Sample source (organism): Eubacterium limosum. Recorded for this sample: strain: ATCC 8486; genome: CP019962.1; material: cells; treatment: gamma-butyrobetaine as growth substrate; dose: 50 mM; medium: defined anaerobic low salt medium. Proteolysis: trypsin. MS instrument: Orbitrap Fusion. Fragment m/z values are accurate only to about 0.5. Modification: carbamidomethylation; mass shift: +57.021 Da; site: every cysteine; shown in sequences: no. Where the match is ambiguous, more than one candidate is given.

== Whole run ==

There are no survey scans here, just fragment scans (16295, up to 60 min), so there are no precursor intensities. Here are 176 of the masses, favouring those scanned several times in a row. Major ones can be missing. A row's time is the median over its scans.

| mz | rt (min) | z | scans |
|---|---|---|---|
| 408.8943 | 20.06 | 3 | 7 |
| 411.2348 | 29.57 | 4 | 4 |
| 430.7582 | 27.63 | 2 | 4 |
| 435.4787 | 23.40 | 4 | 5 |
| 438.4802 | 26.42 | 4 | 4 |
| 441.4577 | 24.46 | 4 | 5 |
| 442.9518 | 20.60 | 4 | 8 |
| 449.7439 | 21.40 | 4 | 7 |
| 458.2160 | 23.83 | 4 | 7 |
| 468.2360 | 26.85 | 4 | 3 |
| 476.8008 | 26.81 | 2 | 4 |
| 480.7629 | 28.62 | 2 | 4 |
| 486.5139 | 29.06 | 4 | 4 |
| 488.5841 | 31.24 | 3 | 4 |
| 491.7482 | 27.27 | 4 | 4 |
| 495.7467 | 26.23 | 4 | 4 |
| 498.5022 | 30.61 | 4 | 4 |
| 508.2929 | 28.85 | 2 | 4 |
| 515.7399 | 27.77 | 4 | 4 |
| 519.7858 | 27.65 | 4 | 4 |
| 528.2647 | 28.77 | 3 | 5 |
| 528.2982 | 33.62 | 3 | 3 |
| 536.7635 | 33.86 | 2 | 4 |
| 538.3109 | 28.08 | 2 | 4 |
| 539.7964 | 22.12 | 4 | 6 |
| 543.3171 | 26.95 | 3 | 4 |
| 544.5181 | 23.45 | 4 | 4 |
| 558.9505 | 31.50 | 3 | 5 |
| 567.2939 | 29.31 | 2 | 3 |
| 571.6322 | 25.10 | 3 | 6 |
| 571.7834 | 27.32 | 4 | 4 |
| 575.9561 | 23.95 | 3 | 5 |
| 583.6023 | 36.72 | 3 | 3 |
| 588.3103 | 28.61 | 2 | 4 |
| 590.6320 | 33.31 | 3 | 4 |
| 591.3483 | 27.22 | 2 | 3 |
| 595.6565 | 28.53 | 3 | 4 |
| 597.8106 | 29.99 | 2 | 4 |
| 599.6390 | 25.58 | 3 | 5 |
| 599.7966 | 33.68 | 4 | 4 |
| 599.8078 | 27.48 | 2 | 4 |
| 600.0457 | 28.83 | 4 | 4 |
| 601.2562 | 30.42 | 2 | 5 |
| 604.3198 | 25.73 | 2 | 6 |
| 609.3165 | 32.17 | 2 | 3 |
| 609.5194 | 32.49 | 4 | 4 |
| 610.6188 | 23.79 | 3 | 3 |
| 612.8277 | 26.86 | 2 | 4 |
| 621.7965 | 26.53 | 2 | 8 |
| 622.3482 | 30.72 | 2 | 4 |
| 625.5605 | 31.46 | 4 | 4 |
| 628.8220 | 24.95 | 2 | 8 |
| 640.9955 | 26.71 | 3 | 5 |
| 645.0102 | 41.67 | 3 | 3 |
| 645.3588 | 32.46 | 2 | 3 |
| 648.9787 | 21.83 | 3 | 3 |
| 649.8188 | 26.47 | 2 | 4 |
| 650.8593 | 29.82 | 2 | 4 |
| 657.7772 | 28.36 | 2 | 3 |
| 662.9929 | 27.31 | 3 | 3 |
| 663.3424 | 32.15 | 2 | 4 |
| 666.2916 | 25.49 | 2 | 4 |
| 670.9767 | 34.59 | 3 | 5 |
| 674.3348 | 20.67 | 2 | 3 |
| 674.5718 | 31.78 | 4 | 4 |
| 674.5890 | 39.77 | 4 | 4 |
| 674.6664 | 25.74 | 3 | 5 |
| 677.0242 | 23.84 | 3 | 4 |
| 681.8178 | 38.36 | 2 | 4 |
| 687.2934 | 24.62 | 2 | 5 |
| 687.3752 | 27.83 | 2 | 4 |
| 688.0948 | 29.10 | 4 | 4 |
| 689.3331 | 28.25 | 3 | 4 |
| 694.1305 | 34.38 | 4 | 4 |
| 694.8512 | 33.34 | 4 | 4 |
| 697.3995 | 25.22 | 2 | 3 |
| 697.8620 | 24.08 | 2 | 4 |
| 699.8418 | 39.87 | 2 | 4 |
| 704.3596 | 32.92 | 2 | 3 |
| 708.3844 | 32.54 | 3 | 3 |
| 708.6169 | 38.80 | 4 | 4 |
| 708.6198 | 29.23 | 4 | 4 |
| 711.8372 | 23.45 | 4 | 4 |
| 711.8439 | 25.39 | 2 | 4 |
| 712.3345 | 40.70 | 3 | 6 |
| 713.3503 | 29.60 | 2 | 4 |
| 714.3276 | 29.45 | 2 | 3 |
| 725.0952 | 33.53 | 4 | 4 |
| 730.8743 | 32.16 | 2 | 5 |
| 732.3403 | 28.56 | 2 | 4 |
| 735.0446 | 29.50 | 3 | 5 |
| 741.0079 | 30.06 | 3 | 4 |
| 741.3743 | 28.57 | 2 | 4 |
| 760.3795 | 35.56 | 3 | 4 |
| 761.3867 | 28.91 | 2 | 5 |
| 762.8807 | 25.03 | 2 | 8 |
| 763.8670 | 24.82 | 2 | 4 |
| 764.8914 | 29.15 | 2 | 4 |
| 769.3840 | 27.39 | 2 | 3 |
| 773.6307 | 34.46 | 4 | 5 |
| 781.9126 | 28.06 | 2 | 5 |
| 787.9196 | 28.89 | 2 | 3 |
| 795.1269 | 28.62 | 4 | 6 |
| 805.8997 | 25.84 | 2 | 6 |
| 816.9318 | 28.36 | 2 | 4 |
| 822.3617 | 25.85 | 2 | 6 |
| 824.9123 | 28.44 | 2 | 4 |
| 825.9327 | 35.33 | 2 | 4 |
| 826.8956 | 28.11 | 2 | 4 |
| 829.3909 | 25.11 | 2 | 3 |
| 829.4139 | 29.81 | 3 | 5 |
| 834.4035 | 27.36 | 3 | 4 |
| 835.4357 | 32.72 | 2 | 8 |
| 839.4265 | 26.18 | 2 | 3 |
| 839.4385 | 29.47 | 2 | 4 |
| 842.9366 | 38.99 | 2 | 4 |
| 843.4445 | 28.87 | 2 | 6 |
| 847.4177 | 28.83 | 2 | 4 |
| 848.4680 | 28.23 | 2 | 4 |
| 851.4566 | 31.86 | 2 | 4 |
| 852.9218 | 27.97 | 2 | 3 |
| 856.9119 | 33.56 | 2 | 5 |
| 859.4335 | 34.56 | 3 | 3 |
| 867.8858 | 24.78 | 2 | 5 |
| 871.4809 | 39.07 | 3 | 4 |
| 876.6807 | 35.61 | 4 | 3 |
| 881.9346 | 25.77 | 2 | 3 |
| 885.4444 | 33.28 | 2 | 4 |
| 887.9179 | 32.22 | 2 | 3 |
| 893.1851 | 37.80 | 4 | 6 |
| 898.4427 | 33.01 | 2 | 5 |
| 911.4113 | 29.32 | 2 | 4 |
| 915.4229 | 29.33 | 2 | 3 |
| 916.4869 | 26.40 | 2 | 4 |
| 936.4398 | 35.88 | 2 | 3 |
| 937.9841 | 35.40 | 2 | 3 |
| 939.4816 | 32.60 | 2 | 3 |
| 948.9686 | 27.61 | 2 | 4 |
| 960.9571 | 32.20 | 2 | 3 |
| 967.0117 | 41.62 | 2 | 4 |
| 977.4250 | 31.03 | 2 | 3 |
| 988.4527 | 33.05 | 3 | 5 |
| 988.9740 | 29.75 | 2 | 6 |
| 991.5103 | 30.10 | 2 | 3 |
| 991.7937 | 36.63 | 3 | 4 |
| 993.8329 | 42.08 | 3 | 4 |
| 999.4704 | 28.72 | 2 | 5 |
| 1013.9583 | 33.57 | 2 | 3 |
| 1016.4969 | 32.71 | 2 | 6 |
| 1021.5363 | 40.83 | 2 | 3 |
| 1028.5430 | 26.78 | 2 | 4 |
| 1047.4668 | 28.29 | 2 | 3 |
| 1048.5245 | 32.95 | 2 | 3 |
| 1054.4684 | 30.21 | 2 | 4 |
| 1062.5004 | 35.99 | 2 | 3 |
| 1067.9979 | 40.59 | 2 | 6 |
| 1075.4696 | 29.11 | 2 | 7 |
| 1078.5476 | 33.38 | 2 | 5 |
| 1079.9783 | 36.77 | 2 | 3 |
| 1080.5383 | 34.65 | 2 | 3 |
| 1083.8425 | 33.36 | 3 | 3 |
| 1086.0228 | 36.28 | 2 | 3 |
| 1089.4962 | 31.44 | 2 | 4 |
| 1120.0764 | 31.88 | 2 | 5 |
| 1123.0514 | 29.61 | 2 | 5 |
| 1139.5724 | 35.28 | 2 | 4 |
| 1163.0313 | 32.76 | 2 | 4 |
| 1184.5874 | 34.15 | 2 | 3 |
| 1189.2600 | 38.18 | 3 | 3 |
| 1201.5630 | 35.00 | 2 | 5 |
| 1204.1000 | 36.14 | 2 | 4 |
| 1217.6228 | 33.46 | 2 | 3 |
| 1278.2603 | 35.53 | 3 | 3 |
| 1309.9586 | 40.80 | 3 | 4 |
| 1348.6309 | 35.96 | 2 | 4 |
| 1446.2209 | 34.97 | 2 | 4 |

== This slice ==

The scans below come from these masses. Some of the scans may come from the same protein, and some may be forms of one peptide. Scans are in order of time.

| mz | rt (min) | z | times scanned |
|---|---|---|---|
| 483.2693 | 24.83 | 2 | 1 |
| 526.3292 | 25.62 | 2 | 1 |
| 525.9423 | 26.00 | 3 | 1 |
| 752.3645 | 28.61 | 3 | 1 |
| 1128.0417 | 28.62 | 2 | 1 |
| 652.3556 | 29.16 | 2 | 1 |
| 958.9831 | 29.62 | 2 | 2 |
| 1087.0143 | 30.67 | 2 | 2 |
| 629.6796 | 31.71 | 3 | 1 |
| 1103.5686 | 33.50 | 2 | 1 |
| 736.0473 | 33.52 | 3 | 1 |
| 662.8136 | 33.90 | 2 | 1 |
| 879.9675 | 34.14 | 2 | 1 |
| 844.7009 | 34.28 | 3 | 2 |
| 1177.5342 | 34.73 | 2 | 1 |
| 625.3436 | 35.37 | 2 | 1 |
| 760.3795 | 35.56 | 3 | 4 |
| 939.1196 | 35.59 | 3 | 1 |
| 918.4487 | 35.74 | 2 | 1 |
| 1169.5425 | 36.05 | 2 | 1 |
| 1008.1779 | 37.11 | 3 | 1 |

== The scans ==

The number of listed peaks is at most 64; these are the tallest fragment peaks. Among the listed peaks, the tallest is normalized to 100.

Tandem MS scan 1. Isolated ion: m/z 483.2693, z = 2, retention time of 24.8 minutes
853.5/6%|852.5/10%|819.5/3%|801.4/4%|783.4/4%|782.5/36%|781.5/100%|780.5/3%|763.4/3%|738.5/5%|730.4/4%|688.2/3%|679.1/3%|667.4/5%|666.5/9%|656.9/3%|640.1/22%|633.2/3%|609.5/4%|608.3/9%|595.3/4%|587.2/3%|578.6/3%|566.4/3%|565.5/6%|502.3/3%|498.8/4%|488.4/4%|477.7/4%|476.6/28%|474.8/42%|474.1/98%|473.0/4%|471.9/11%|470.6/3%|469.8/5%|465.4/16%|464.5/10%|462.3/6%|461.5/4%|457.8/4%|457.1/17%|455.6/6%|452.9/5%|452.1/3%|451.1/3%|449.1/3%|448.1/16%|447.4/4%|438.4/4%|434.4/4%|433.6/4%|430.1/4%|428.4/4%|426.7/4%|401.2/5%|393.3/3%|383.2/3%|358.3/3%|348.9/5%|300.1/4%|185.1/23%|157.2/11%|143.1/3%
ID: LADTTAFVK (prob. 99%)
Source protein: Major capsid protein (B2M23_00015, A0AAC9QUS4)
Peak annotations: a2+ = 157.2, b2+ = 185.1, b3+ = 300.1, y3+ = 393.3, b4+ = 401.2, y4-NH3+ = 447.4, y4+ = 464.5, precursor-H2O++ = 474.1, b5+ = 502.3, y5+ = 565.5, y5+ isotope = 566.4, y6+ = 666.5, y7+ = 781.5, y7+ isotope = 782.5, b8-H2O+ = 801.4, b8+ = 819.5, y8+ = 852.5, y8+ isotope = 853.5

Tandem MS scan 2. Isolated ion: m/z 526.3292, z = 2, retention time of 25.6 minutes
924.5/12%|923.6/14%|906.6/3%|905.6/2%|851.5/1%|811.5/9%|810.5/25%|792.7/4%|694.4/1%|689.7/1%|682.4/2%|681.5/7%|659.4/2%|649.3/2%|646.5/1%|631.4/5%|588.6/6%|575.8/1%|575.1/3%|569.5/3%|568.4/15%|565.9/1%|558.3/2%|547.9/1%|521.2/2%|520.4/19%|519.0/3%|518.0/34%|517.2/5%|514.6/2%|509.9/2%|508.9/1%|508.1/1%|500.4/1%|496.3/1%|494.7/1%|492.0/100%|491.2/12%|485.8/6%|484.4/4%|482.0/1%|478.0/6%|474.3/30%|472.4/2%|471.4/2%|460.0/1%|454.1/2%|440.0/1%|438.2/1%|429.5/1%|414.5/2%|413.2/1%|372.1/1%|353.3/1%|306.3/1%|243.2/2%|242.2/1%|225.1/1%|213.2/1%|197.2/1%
ID: KIELPGPGIK (prob. 99%)
Source protein: Major capsid protein (B2M23_00015, A0AAC9QUS4)
Peak annotations: b4+ = 484.4, y6+ = 568.4, y6+ isotope = 569.5, y7+ = 681.5, y7+ isotope = 682.4, y8+ = 810.5, y8+ isotope = 811.5, y9-NH3+ = 906.6, y9+ = 923.6

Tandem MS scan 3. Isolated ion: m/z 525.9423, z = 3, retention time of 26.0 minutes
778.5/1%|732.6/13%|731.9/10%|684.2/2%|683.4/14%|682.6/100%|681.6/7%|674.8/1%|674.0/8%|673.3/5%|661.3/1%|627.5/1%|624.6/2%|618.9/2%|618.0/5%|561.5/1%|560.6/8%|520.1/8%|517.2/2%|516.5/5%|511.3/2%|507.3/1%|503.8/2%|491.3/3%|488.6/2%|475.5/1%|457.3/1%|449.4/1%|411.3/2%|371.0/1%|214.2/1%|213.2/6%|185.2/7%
ID: IVEDIHELTDHVR (prob. 99%)
Source protein: Alpha/beta hydrolase (B2M23_08900, A0AAC9W340)
Peak annotations: a2+ = 185.2, b2+ = 213.2, y3+ = 411.3, y12+++ = 488.6, precursor-H2O+++ = 520.1, y9++ = 560.6, y10++ = 618.0, y11-H2O++ = 673.3, y11++ = 682.6, y12++ = 731.9

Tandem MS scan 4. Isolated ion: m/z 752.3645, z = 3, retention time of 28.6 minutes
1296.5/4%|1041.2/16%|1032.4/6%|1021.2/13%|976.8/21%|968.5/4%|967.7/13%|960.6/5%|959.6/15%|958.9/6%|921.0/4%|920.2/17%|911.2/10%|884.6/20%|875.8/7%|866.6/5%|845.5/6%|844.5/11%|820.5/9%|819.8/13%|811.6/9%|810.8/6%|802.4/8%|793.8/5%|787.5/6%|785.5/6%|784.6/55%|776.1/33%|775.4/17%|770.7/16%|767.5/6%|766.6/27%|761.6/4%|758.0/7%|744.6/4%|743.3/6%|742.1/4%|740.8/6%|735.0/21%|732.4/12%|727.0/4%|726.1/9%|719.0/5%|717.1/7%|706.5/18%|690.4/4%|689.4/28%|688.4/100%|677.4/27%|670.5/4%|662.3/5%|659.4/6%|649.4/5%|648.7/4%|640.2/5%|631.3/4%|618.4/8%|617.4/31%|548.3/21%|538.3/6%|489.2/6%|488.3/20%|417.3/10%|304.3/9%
ID: TIADHIVSTNDEDGVAEAIER (prob. 99%)
Source protein: Uncharacterized protein (B2M23_07360, A0AAC9W2U8)
Peak annotations: y2+ = 304.3, y3+ = 417.3, y4+ = 488.3, y4+ isotope = 489.2, b5+ = 538.3, y5+ = 617.4, y5+ isotope = 618.4, y12++ = 659.4, y6-H2O+ = 670.5, y6+ = 688.4, y6+ isotope = 689.4, b13++ = 706.5, b7-H2O+ = 732.4, b14++ = 735.0, b15-H2O++ = 775.4, b15++ = 784.6, y7+ = 787.5, b16++ = 819.8, y8+ = 844.5, y8+ isotope = 845.5, b17++ = 884.6, b18++ = 920.2, y9+ = 959.6, y9+ isotope = 960.6, b19-H2O++ = 967.7, b19++ or y18-H2O++ = 976.8, y19++ = 1021.2, b20++ = 1041.2, b12+ = 1296.5

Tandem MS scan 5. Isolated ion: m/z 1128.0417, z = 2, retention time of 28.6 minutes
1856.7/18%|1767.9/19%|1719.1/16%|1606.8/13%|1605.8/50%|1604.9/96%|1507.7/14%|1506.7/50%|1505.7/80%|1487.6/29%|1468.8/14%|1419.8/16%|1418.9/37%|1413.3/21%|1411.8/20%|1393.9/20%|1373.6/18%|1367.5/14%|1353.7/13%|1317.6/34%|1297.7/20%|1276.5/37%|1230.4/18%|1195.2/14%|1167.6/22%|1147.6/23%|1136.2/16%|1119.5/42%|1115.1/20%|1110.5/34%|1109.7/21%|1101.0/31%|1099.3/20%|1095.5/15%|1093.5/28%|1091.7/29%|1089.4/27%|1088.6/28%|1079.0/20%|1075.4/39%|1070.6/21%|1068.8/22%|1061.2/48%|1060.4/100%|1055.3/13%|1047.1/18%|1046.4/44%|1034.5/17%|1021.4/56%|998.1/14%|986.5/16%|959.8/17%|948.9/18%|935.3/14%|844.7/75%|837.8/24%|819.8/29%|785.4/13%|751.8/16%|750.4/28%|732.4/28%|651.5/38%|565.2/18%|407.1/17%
Same neutral mass as scan 4, in a different charge state and at about the same time. The peaks in common include that scan's y8+, y9+ and y19++.
ID: TIADHIVSTNDEDGVAEAIER (prob. 99%)
Source protein: Uncharacterized protein (B2M23_07360, A0AAC9W2U8)
Peak annotations: b6+ = 651.5, b7-H2O+ = 732.4, b7+ = 750.4, y8+ = 844.7, y9+ = 959.8, y19++ = 1021.4, b10-H2O+ = 1034.5, y20-H2O++ = 1068.8, y10-H2O+ = 1070.6, y10+ = 1088.6, precursor-H2O++ = 1119.5, b11+ = 1167.6, y12+ = 1317.6, b13+ = 1411.8, y13+ = 1418.9, y13+ isotope = 1419.8, b14+ = 1468.8, y14+ = 1505.7, y14+ isotope = 1506.7, y15+ = 1604.9, y15+ isotope = 1605.8, b17+ = 1767.9

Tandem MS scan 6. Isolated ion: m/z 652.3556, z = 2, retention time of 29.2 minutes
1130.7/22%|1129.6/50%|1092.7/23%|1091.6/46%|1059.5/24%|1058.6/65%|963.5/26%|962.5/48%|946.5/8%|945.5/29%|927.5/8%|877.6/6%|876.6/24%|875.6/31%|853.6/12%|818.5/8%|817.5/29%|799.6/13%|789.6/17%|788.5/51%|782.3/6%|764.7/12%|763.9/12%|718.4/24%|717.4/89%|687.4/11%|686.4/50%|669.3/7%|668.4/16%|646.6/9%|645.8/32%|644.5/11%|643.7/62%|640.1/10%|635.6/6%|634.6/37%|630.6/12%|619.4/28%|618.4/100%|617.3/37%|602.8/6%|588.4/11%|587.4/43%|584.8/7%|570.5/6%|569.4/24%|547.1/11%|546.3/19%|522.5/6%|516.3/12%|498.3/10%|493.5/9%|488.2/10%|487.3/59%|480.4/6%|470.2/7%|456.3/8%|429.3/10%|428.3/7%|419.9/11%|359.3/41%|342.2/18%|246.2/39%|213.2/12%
ID: VLESSAVMQLAR (prob. 99%)
Source protein: Major capsid protein (B2M23_00015, A0AAC9QUS4)
Peak annotations: b2+ = 213.2, y2+ = 246.2, b3+ = 342.2, y3+ = 359.3, b4+ = 429.3, y4-NH3+ = 470.2, y4+ = 487.3, y4+ isotope = 488.2, b5-H2O+ = 498.3, b5+ = 516.3, y10++ = 546.3, b6-H2O+ = 569.4, b6-H2O+ isotope = 570.5, b6+ = 587.4, b6+ isotope = 588.4, y11++ = 602.8, y5+ = 618.4, y5+ isotope = 619.4, precursor-H2O++ = 643.7, b7-H2O+ = 668.4, b7-H2O+ isotope = 669.3, b7+ = 686.4, b7+ isotope = 687.4, y6+ = 717.4, y6+ isotope = 718.4, y7+ = 788.5, y7+ isotope = 789.6, b8+ = 817.5, b8+ isotope = 818.5, y8+ = 875.6, b9-H2O+ = 927.5, b9+ = 945.5, b9+ isotope = 946.5, y9+ = 962.5, y9+ isotope = 963.5, b10+ = 1058.6, b10+ isotope = 1059.5, y10+ = 1091.6, y10+ isotope = 1092.7, b11+ = 1129.6, b11+ isotope = 1130.7

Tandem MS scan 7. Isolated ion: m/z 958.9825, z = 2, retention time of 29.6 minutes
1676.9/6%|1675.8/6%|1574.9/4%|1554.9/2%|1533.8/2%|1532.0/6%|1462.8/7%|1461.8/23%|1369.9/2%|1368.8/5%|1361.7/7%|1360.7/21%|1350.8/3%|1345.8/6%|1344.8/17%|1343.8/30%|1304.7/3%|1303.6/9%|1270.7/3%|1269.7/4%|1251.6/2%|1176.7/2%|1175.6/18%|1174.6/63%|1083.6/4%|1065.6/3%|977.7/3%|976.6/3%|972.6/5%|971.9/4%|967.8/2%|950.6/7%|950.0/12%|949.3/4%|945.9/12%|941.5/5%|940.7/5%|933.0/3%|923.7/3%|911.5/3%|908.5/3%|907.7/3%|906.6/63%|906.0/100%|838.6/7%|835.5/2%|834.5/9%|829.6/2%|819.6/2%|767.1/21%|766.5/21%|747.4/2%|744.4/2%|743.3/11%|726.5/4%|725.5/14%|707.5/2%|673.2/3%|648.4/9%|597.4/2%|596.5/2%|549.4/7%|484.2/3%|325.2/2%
ID: IQTITGEPTAAWVGETDK (prob. 99%)
Source protein: Major capsid protein (B2M23_00015, A0AAC9QUS4)
Peak annotations: b3-H2O+ = 325.2, y5+ = 549.4, b6-H2O+ = 596.5, b6-NH3+ = 597.4, y6+ = 648.4, b7-H2O+ = 725.5, b7+ = 743.3, b7+ isotope = 744.4, y7+ = 834.5, y7+ isotope = 835.5, y16++ = 838.6, b9-H2O+ = 923.7, b9+ = 941.5, precursor-H2O++ = 950.0, y9+ = 976.6, y9+ isotope = 977.7, b11-H2O+ = 1065.6, b11+ = 1083.6, y11+ = 1174.6, y11+ isotope = 1175.6, b12+ = 1269.7, b12+ isotope = 1270.7, y12+ = 1303.6, y12+ isotope = 1304.7, b13-H2O+ = 1350.8, y13+ = 1360.7, y13+ isotope = 1361.7, b13+ = 1368.8, b13+ isotope = 1369.9, y14+ = 1461.8, y14+ isotope = 1462.8, b15+ = 1554.9, y15+ = 1574.9, y16+ = 1675.8, y16+ isotope = 1676.9

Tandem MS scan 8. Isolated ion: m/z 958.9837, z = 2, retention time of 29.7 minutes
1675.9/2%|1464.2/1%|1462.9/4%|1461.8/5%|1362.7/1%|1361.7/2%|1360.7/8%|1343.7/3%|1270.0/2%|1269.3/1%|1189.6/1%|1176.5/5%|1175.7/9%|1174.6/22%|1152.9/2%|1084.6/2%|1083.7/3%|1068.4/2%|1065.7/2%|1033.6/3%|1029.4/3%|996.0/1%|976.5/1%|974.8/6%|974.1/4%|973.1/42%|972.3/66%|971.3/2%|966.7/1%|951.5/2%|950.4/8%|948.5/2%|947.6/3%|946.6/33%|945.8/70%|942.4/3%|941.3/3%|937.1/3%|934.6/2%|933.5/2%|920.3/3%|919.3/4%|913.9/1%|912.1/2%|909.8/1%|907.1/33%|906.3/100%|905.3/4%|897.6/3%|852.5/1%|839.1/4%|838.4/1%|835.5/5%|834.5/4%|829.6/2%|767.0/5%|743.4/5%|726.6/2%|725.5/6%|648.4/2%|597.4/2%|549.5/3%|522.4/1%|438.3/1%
Same precursor as scan 7 and at about the same time. Recurring here: that scan's b7+, b11+, y5+, y6+, y7+, y11+, y13+ and y14+.
ID: IQTITGEPTAAWVGETDK (prob. 90%)
Source protein: Major capsid protein (B2M23_00015, A0AAC9QUS4)
Peak annotations: y5+ = 549.5, y6+ = 648.4, b7-H2O+ = 725.5, b7+ = 743.4, y7+ = 834.5, y8+ = 905.3, b11-H2O+ = 1065.7, b11+ = 1083.7, b11+ isotope = 1084.6, y11+ = 1174.6, y11+ isotope = 1175.7, y13-NH3+ = 1343.7, y13+ = 1360.7, y13+ isotope = 1361.7, y14+ = 1461.8, y14+ isotope = 1462.9

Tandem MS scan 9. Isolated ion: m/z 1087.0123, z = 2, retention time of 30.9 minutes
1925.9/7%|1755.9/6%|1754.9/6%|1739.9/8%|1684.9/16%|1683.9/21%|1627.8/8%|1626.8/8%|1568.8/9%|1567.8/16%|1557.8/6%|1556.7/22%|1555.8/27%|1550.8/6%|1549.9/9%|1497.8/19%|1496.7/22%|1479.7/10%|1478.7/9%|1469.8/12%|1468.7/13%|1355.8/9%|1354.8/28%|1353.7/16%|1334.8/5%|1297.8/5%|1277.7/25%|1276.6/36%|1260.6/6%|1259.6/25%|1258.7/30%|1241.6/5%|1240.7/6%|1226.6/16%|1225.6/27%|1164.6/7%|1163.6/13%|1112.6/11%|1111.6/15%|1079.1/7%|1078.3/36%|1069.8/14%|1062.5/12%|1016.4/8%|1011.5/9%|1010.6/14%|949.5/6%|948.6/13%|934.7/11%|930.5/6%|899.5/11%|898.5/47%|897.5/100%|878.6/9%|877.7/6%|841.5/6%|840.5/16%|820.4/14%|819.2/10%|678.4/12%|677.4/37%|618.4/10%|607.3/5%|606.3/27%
ID: AAYLAGASDGANTIGYAGDWTK (prob. 99%)
Source protein: Major capsid protein (B2M23_00015, A0AAC9QUS4)
Peak annotations: y5+ = 606.3, y5+ isotope = 607.3, b7+ = 618.4, y6+ = 677.4, y6+ isotope = 678.4, b9+ = 820.4, y7+ = 840.5, y7+ isotope = 841.5, y8+ = 897.5, y8+ isotope = 898.5, b11-H2O+ = 930.5, y19++ = 934.7, b11+ = 948.6, b11+ isotope = 949.5, y9+ = 1010.6, y9+ isotope = 1011.5, b12+ = 1062.5, precursor-H2O++ = 1078.3, y10+ = 1111.6, y10+ isotope = 1112.6, b13+ = 1163.6, b13+ isotope = 1164.6, y11+ = 1225.6, y11+ isotope = 1226.6, b14-H2O+ = 1258.7, b14+ = 1276.6, b14+ isotope = 1277.7, y13+ = 1353.7, y14+ = 1468.7, y14+ isotope = 1469.8, b16-H2O+ = 1478.7, b16-NH3+ = 1479.7, b16+ = 1496.7, b16+ isotope = 1497.8, b17-H2O+ = 1549.9, y15+ = 1555.8, y15+ isotope = 1556.7, b17+ = 1567.8, b17+ isotope = 1568.8, y16+ = 1626.8, y16+ isotope = 1627.8, y17+ = 1683.9, y17+ isotope = 1684.9, b19+ = 1739.9, y18+ = 1754.9, y18+ isotope = 1755.9, b20+ = 1925.9

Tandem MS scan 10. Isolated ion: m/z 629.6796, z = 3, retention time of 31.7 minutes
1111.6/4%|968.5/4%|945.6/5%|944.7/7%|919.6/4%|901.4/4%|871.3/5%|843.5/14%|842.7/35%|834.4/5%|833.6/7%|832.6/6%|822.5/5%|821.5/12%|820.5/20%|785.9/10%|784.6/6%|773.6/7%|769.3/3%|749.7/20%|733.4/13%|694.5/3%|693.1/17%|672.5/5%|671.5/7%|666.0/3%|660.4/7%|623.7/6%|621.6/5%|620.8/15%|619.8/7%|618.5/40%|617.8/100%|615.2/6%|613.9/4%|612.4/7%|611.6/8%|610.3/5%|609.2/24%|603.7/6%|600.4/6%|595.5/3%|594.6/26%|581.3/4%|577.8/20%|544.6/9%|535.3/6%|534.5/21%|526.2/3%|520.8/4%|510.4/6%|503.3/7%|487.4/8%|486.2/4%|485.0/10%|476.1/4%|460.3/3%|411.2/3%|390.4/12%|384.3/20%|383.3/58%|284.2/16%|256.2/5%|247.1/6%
ID: KTTGVALPEAVSTEIWGK (prob. 99%)
Source protein: Major capsid protein (B2M23_00015, A0AAC9QUS4)
Peak annotations: y3+ = 390.4, b10++ = 485.0, b5+ = 487.4, y4+ = 503.3, b11++ = 534.5, b12++ = 577.8, y11++ = 609.2, b7+ = 671.5, b14++ = 693.1, y6+ = 733.4, b15++ = 749.7, y7+ = 820.5, y7+ isotope = 821.5, b16++ = 842.7, y8+ = 919.6, b10+ = 968.5

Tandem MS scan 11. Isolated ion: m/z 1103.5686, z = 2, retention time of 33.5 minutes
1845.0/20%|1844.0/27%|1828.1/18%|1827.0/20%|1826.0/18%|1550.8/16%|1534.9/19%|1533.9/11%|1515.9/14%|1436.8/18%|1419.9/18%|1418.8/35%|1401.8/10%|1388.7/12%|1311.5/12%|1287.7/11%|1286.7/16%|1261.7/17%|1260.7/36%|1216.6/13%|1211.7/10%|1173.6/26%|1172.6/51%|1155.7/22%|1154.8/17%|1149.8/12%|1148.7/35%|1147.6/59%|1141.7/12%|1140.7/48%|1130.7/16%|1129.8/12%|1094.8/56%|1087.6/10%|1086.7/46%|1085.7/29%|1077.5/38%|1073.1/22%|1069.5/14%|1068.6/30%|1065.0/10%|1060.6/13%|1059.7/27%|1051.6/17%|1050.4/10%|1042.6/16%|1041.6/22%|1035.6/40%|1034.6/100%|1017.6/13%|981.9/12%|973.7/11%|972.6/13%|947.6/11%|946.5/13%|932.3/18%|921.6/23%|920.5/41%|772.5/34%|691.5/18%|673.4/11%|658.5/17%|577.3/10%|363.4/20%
ID: MIVTDLDGTLLNTQNTISEK (prob. 99%)
Source protein: Uncharacterized protein (B2M23_07360, A0AAC9W2U8)
Peak annotations: y3+ = 363.4, y5+ = 577.3, b6+ = 673.4, y6+ = 691.5, y8+ = 920.5, y8+ isotope = 921.6, b9+ = 946.5, y18-H2O++ = 972.6, y9-NH3+ = 1017.6, y9+ = 1034.6, y9+ isotope = 1035.6, b10-H2O+ = 1041.6, b10-H2O+ isotope = 1042.6, b10+ = 1059.7, b10+ isotope = 1060.6, precursor-H2O++ = 1094.8, y10+ = 1147.6, y10+ isotope = 1148.7, b11-H2O+ = 1154.8, b11+ = 1172.6, b11+ isotope = 1173.6, y11+ = 1260.7, y11+ isotope = 1261.7, b12+ = 1286.7, b12+ isotope = 1287.7, y13-NH3+ = 1401.8, y13+ = 1418.8, y13+ isotope = 1419.9, y14+ = 1533.9, b17-H2O+ = 1826.0, b17+ = 1844.0

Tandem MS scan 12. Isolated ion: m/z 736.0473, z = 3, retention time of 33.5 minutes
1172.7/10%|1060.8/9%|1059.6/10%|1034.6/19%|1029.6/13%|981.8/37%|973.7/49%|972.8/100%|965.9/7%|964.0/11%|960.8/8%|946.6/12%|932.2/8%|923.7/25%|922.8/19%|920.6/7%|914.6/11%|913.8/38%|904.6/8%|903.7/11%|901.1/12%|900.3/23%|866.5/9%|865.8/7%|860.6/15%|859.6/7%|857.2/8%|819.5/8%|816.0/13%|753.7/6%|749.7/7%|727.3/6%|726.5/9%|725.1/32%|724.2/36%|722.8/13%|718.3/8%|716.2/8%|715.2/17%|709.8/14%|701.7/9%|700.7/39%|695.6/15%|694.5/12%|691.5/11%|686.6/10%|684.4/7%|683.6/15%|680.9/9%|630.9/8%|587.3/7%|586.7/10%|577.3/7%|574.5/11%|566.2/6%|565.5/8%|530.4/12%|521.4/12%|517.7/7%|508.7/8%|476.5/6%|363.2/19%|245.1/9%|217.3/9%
Same neutral mass as scan 11, in a different charge state and at about the same time. The peaks in common include scan 11's b9+, b10+, b11+, y3+, y5+, y6+, y8+ and y9+.
ID: MIVTDLDGTLLNTQNTISEK (prob. 99%)
Source protein: Uncharacterized protein (B2M23_07360, A0AAC9W2U8)
Peak annotations: a2+ = 217.3, b2+ = 245.1, y3+ = 363.2, y4+ = 476.5, b10-H2O++ = 521.4, b10++ = 530.4, y10-H2O++ = 565.5, y10++ = 574.5, y5+ = 577.3, y11++ = 630.9, y6+ = 691.5, b13++ = 694.5, y13++ = 709.8, b14-H2O++ = 749.7, y7+ = 819.5, b16-H2O++ = 857.2, b17-H2O++ = 913.8, y8+ = 920.6, b17++ = 922.8, y17++ = 932.2, b9+ = 946.6, b18++ = 965.9, y18-H2O++ = 972.8, y18++ = 981.8, y9+ = 1034.6, b10+ = 1059.6, b10+ isotope = 1060.8, b11+ = 1172.7

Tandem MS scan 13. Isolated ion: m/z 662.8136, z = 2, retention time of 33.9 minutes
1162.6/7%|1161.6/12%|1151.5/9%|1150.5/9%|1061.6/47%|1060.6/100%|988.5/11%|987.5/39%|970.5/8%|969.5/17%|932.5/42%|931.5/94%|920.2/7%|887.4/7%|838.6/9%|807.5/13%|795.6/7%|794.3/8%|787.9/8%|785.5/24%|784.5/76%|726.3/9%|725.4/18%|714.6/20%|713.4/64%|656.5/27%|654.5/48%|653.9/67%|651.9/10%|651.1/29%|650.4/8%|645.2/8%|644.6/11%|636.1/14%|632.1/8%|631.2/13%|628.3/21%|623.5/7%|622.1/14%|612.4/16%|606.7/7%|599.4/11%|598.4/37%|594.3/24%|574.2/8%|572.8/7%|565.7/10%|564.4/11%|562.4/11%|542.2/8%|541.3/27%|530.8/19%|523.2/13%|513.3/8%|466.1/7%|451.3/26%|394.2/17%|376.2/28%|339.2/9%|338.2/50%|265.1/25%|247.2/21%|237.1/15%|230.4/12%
ID: YTEFADFLYR (prob. 99%)
Source protein: Alpha/beta hydrolase (B2M23_08900, A0AAC9W340)
Peak annotations: a2+ = 237.1, b2-H2O+ = 247.2, b2+ = 265.1, y2+ = 338.2, b3-H2O+ = 376.2, b3+ = 394.2, y3+ = 451.3, a4+ = 513.3, b4-H2O+ = 523.2, y8++ = 530.8, b4+ = 541.3, b4+ isotope = 542.2, b5-H2O+ = 594.3, y4+ = 598.4, y4+ isotope = 599.4, b5+ = 612.4, precursor-H2O++ = 653.9, y5+ = 713.4, y5+ isotope = 714.6, y6+ = 784.5, y6+ isotope = 785.5, y7+ = 931.5, y7+ isotope = 932.5, b8-H2O+ = 969.5, b8-H2O+ isotope = 970.5, b8+ = 987.5, b8+ isotope = 988.5, y8+ = 1060.6, y8+ isotope = 1061.6, b9+ = 1150.5, y9+ = 1161.6, y9+ isotope = 1162.6

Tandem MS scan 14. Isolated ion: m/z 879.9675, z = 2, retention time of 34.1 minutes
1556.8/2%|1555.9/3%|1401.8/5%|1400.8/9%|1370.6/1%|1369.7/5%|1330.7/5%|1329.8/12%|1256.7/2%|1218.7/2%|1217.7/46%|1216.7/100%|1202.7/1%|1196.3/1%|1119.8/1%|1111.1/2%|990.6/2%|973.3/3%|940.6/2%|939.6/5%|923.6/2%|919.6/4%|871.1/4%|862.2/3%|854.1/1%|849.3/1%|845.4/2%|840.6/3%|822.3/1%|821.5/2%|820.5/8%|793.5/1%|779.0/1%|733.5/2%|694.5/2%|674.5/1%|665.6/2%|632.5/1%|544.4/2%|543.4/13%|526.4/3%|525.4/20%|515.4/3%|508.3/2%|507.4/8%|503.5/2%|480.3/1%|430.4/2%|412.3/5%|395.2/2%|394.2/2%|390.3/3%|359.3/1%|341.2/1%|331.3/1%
Relative to scan 10, this peptide measures about 128.10 Da lighter. The peaks in common include that scan's y3+, y7+ and y8+. Shifted by that mass: that scan's b5+ to 359.3 (b4+ here), b7+ to 543.4 (b6+ here), b10+ to 840.6 (b9+ here).
ID: TTGVALPEAVSTEIWGK (prob. 99%)
Source protein: Major capsid protein (B2M23_00015, A0AAC9QUS4)
Peak annotations: b4+ = 359.3, y3+ = 390.3, b5-H2O+ = 412.3, b5+ = 430.4, a6+ = 515.4, b6-H2O+ = 525.4, b6-H2O+ isotope = 526.4, b6+ = 543.4, b6+ isotope = 544.4, y5+ = 632.5, y7+ = 820.5, y7+ isotope = 821.5, b9+ = 840.6, precursor-H2O++ = 871.1, y8+ = 919.6, b10+ = 939.6, b10+ isotope = 940.6, y9+ = 990.6, y11+ = 1216.7, y11+ isotope = 1217.7, b13+ = 1256.7, y12+ = 1329.8, y12+ isotope = 1330.7, b14+ = 1369.7, b14+ isotope = 1370.6, y13+ = 1400.8, y13+ isotope = 1401.8, b15+ = 1555.9

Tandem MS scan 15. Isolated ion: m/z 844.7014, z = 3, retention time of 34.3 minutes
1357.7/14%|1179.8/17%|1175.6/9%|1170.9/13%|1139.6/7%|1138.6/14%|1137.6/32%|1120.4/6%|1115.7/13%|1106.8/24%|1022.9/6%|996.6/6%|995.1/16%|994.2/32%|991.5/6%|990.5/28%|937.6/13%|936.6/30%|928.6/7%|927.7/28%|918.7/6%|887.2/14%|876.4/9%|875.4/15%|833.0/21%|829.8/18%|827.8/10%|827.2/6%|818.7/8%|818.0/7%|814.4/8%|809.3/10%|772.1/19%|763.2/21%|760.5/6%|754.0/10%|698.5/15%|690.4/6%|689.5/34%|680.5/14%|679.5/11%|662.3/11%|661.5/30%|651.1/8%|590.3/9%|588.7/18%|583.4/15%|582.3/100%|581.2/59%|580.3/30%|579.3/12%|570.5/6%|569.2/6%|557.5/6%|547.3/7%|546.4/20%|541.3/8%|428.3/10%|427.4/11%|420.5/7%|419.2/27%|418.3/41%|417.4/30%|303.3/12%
ID: GHGMTGTFDGTLGYFDDVDGWQR (prob. 99%)
Source protein: Alpha/beta hydrolase (B2M23_08900, A0AAC9W340)
Peak annotations: y2+ = 303.3, b6+ = 541.3, y4+ = 546.4, y4+ isotope = 547.3, y9++ = 569.2, b12-H2O++ = 579.3, b12++ = 588.7, y10++ = 651.1, y5+ = 661.5, y5+ isotope = 662.3, y11++ = 679.5, b14-H2O++ = 689.5, b14++ = 698.5, y6+ = 760.5, b15-H2O++ = 763.2, b15++ = 772.1, b16++ = 829.8, y7+ = 875.4, y7+ isotope = 876.4, b17++ = 887.2, b18-H2O++ = 927.7, b18++ = 936.6, y8+ = 990.5, y8+ isotope = 991.5, b19++ = 994.2, y17++ = 996.6, b20++ = 1022.9, b21-H2O++ = 1106.8, b21++ = 1115.7, y9-NH3+ = 1120.4, y9+ = 1137.6, y9+ isotope = 1138.6, b12+ = 1175.6, b22++ = 1179.8, y11+ = 1357.7

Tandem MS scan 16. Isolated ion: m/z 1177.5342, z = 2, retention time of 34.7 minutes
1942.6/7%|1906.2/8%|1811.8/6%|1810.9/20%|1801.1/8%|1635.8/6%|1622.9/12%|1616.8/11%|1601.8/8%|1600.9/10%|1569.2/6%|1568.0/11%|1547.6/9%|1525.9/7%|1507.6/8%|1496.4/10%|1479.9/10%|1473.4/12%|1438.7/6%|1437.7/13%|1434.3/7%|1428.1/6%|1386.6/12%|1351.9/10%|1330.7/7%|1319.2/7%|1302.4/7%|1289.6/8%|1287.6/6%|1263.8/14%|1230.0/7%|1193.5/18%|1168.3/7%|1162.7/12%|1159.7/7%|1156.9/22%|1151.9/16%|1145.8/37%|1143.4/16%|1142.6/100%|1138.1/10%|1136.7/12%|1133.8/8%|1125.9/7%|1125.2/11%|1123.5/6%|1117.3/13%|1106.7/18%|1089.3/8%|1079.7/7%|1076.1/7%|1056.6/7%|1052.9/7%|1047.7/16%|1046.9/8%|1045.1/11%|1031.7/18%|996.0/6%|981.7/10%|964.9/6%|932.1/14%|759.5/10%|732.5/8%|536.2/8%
ID: M[+15.9949]PADLPIYMISGDSDPVSNMGK (prob. 90%)
Source protein: Alpha/beta hydrolase (B2M23_08900, A0AAC9W340)
Peak annotations: y5+ = 536.2, y7+ = 732.5, y11+ = 1106.7, a10+ = 1133.8, y12+ = 1193.5, b12-H2O+ = 1287.6, y13-NH3+ = 1289.6, y14+ = 1437.7, y14+ isotope = 1438.7, b14+ = 1507.6, y15+ = 1600.9, y15+ isotope = 1601.8, b15+ = 1622.9, y17+ = 1810.9, y17+ isotope = 1811.8

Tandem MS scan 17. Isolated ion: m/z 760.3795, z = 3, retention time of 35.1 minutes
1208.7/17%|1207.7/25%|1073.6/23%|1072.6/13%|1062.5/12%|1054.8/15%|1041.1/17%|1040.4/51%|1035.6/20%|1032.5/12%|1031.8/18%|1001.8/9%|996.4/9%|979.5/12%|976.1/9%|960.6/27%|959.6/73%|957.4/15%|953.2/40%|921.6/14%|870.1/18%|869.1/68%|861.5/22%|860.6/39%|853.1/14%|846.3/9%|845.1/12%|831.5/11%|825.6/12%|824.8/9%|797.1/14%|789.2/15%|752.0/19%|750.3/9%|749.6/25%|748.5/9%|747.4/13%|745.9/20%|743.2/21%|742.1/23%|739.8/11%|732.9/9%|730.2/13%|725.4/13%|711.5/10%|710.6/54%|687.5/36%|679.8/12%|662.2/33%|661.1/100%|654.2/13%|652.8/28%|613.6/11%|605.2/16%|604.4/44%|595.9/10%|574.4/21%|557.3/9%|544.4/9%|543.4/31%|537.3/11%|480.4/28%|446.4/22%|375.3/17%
ID: unassigned

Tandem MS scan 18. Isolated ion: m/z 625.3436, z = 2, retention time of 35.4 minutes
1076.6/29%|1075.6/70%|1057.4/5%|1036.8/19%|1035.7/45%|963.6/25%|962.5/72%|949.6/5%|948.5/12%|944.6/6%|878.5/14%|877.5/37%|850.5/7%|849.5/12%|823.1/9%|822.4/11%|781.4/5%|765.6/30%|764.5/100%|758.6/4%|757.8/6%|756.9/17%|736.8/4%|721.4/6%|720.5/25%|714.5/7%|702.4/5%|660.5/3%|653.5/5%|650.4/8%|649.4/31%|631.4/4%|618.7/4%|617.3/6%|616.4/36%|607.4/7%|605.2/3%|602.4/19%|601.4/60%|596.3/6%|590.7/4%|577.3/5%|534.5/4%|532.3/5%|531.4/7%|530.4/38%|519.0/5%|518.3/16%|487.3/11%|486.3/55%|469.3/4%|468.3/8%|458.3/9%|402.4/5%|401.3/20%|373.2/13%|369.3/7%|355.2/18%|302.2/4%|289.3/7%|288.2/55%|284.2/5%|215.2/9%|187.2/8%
ID: DVSALYAELIR (prob. 99%)
Source protein: Major capsid protein (B2M23_00015, A0AAC9QUS4)
Peak annotations: a2+ = 187.2, b2+ = 215.2, b3-H2O+ = 284.2, y2+ = 288.2, b3+ = 302.2, b4-H2O+ = 355.2, b4+ = 373.2, y3+ = 401.3, y3+ isotope = 402.4, a5+ = 458.3, b5-H2O+ = 468.3, b5+ = 486.3, b5+ isotope = 487.3, y9++ = 518.3, y4+ = 530.4, y4+ isotope = 531.4, y5+ = 601.4, y5+ isotope = 602.4, precursor-H2O++ = 616.4, b6-H2O+ = 631.4, b6+ = 649.4, b6+ isotope = 650.4, b7-H2O+ = 702.4, b7+ = 720.5, b7+ isotope = 721.4, y6+ = 764.5, y6+ isotope = 765.6, b8+ = 849.5, b8+ isotope = 850.5, y7+ = 877.5, y7+ isotope = 878.5, b9-H2O+ = 944.6, y8+ = 948.5, y8+ isotope = 949.6, b9+ = 962.5, b9+ isotope = 963.6, y9+ = 1035.7, y9+ isotope = 1036.8, b10+ = 1075.6, b10+ isotope = 1076.6

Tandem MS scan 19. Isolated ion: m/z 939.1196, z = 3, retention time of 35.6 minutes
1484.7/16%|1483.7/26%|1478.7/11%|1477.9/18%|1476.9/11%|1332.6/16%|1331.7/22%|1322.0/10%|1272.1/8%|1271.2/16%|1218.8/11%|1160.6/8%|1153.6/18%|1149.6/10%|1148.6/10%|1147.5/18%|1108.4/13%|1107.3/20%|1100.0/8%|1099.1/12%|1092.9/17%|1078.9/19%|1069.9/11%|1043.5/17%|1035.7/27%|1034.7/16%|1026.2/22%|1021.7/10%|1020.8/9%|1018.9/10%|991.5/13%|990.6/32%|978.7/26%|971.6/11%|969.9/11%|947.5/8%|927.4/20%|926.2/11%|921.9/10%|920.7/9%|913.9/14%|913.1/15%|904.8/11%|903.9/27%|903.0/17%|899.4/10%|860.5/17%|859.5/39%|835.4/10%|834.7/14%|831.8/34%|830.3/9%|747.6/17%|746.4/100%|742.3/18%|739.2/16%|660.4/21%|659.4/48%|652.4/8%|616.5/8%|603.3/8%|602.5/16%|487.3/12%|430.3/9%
ID: IDKEGWFAAEAIGGTDYMLSGN[+0.9840]GGVVR picked at isotope +1 (prob. 90%)
Source protein: Uncharacterized protein (B2M23_07360, A0AAC9W2U8)
Peak annotations: y4+ or y9++ = 430.3, y5+ = 487.3, y6+ = 602.5, y7+ = 659.4, y7+ isotope = 660.4, y15++ = 742.3, y8+ = 746.4, y8+ isotope = 747.6, b16++ = 831.8, y17++ = 834.7, y9+ = 859.5, y9+ isotope = 860.5, b17++ = 913.1, b8+ = 947.5, b18++ = 978.7, y10+ = 990.6, y10+ isotope = 991.5, b19-H2O++ = 1026.2, y21++ = 1043.5, b20++ = 1078.9, b21++ = 1107.3, b10+ = 1147.5, b10+ isotope = 1148.6, y11+ = 1153.6, b25++ = 1271.2, b12+ = 1331.7, b12+ isotope = 1332.6, y15+ = 1483.7, y15+ isotope = 1484.7

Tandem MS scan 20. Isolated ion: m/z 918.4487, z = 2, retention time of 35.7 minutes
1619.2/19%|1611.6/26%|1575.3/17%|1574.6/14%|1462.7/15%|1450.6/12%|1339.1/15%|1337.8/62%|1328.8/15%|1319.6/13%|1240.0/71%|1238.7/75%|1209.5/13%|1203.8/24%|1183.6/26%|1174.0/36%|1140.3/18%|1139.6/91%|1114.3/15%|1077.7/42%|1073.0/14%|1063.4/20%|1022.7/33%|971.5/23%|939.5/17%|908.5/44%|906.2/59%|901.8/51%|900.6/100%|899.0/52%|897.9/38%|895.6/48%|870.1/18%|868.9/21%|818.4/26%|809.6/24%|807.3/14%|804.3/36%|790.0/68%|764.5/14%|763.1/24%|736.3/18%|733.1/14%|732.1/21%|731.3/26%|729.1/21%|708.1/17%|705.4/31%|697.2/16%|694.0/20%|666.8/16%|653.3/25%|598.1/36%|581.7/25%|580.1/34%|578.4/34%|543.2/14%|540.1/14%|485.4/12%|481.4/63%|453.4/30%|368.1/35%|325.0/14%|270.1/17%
ID: EQQIVVEDIEDYLDK (prob. 99%)
Source protein: Uncharacterized protein (B2M23_07360, A0AAC9W2U8)
Peak annotations: b4-H2O+ = 481.4, y5+ = 653.3, y6-H2O+ = 764.5, y13++ = 790.0, y7+ = 895.6, y9+ = 1139.6, b10+ = 1183.6, y10+ = 1238.7, y11+ = 1337.8

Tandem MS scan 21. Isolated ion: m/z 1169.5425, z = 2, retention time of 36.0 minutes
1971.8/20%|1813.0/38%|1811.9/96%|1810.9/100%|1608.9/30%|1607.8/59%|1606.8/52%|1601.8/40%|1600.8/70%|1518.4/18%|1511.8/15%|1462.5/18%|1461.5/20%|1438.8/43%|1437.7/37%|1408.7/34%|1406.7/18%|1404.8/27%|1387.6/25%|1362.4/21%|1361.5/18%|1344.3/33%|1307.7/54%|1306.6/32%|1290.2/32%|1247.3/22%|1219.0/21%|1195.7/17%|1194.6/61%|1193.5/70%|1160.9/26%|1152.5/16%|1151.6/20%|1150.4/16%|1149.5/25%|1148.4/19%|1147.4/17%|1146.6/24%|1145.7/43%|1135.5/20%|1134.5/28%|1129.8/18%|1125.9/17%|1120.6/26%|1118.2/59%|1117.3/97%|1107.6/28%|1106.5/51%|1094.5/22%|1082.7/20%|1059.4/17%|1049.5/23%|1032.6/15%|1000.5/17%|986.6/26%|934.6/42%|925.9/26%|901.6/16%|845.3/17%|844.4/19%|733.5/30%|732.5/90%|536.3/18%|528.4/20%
Compared with scan 16, this peptide measures about 15.98 Da lighter. Recurring here: that scan's y5+, y7+, y11+, y12+, y14+, y15+ and y17+. Shifted by that mass: that scan's b15+ to 1606.8.
ID: MPADLPIYMISGDSDPVSNMGK (prob. 90%)
Source protein: Alpha/beta hydrolase (B2M23_08900, A0AAC9W340)
Peak annotations: b5+ = 528.4, y5+ = 536.3, y7+ = 732.5, y7+ isotope = 733.5, b8+ = 901.6, y9+ = 934.6, b9+ = 1032.6, y10+ = 1049.5, y11+ = 1106.5, y11+ isotope = 1107.6, b10+ = 1145.7, b10+ isotope = 1146.6, precursor-H2O++ = 1160.9, y12+ = 1193.5, y12+ isotope = 1194.6, y13+ = 1306.6, b13+ = 1404.8, y14+ = 1437.7, y15+ = 1600.8, y15+ isotope = 1601.8, b15+ = 1606.8, b15+ isotope = 1607.8, y17+ = 1810.9, y17+ isotope = 1811.9

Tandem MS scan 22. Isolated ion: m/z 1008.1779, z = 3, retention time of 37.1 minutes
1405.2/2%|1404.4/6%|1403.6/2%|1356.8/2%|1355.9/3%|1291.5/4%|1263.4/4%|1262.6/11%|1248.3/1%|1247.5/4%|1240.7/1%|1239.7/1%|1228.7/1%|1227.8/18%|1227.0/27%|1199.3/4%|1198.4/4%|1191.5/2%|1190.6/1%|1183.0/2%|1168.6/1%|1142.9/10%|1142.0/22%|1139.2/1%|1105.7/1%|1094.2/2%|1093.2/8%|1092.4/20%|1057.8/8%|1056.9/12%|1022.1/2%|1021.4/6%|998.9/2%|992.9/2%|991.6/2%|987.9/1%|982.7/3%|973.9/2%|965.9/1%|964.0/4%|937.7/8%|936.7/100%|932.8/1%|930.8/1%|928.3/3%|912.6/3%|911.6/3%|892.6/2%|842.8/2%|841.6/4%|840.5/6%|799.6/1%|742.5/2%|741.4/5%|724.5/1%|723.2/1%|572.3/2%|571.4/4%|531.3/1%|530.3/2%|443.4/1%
ID: TDPWAGLVAADAAVSAEGHVIGGYAISPQAK (prob. 99%)
Source protein: Major capsid protein (B2M23_00015, A0AAC9QUS4)
Peak annotations: b5+ = 571.4, b5+ isotope = 572.3, b7+ = 741.4, b7+ isotope = 742.5, b8+ = 840.5, b8+ isotope = 841.6, b9+ = 911.6, y19++ = 928.3, b10+ = 982.7, y10+ = 991.6, y21++ = 1021.4, y22++ = 1056.9, y23++ = 1092.4, y24++ = 1142.0, y25++ = 1198.4, y26++ = 1227.0, b26++ = 1247.5, y27++ = 1262.6

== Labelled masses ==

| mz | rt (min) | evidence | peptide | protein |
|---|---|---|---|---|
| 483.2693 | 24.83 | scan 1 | LADTTAFVK | Major capsid protein (A0AAC9QUS4) |
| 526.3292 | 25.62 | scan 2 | KIELPGPGIK | Major capsid protein (A0AAC9QUS4) |
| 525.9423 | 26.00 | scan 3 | IVEDIHELTDHVR | Alpha/beta hydrolase (A0AAC9W340) |
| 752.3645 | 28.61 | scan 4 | TIADHIVSTNDEDGVAEAIER | Uncharacterized protein (A0AAC9W2U8) |
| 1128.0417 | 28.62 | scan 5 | TIADHIVSTNDEDGVAEAIER | Uncharacterized protein (A0AAC9W2U8) |
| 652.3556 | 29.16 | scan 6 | VLESSAVMQLAR | Major capsid protein (A0AAC9QUS4) |
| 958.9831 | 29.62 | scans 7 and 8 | IQTITGEPTAAWVGETDK | Major capsid protein (A0AAC9QUS4) |
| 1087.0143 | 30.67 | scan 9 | AAYLAGASDGANTIGYAGDWTK | Major capsid protein (A0AAC9QUS4) |
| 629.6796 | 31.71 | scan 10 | KTTGVALPEAVSTEIWGK | Major capsid protein (A0AAC9QUS4) |
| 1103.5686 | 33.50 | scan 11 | MIVTDLDGTLLNTQNTISEK | Uncharacterized protein (A0AAC9W2U8) |
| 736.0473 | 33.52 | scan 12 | MIVTDLDGTLLNTQNTISEK | Uncharacterized protein (A0AAC9W2U8) |
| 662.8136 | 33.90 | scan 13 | YTEFADFLYR | Alpha/beta hydrolase (A0AAC9W340) |
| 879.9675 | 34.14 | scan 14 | TTGVALPEAVSTEIWGK | Major capsid protein (A0AAC9QUS4) |
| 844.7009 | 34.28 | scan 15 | GHGMTGTFDGTLGYFDDVDGWQR | Alpha/beta hydrolase (A0AAC9W340) |
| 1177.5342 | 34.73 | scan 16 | M[+15.9949]PADLPIYMISGDSDPVSNMGK | Alpha/beta hydrolase (A0AAC9W340) |
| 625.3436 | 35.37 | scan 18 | DVSALYAELIR | Major capsid protein (A0AAC9QUS4) |
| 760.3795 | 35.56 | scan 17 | unknown | - |
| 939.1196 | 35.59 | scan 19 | IDKEGWFAAEAIGGTDYMLSGN[+0.9840]GGVVR picked at isotope +1 | Uncharacterized protein (A0AAC9W2U8) |
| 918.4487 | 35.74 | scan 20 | EQQIVVEDIEDYLDK | Uncharacterized protein (A0AAC9W2U8) |
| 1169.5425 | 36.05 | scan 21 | MPADLPIYMISGDSDPVSNMGK | Alpha/beta hydrolase (A0AAC9W340) |
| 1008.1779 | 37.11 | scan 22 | TDPWAGLVAADAAVSAEGHVIGGYAISPQAK | Major capsid protein (A0AAC9QUS4) |

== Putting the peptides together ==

- Scans 1, 2, 6, 7, 8, 9, 10, 14, 18 and 22: 9 peptides of Major capsid protein (B2M23_00015, A0AAC9QUS4). These scans cover residues 8-65, 96-106, 144-174, 211-232 and 278-286 of its 292 residues.
- Scans 3, 13, 15, 16 and 21: 4 peptides of Alpha/beta hydrolase (B2M23_08900, A0AAC9W340). These scans cover residues 45-54, 66-101 and 238-259 of its 309 residues.
- Scans 4, 5, 11, 12, 19 and 20: 4 peptides of Uncharacterized protein (B2M23_07360, A0AAC9W2U8). These scans cover residues 5-24, 46-72, 138-152 and 251-271 of its 274 residues.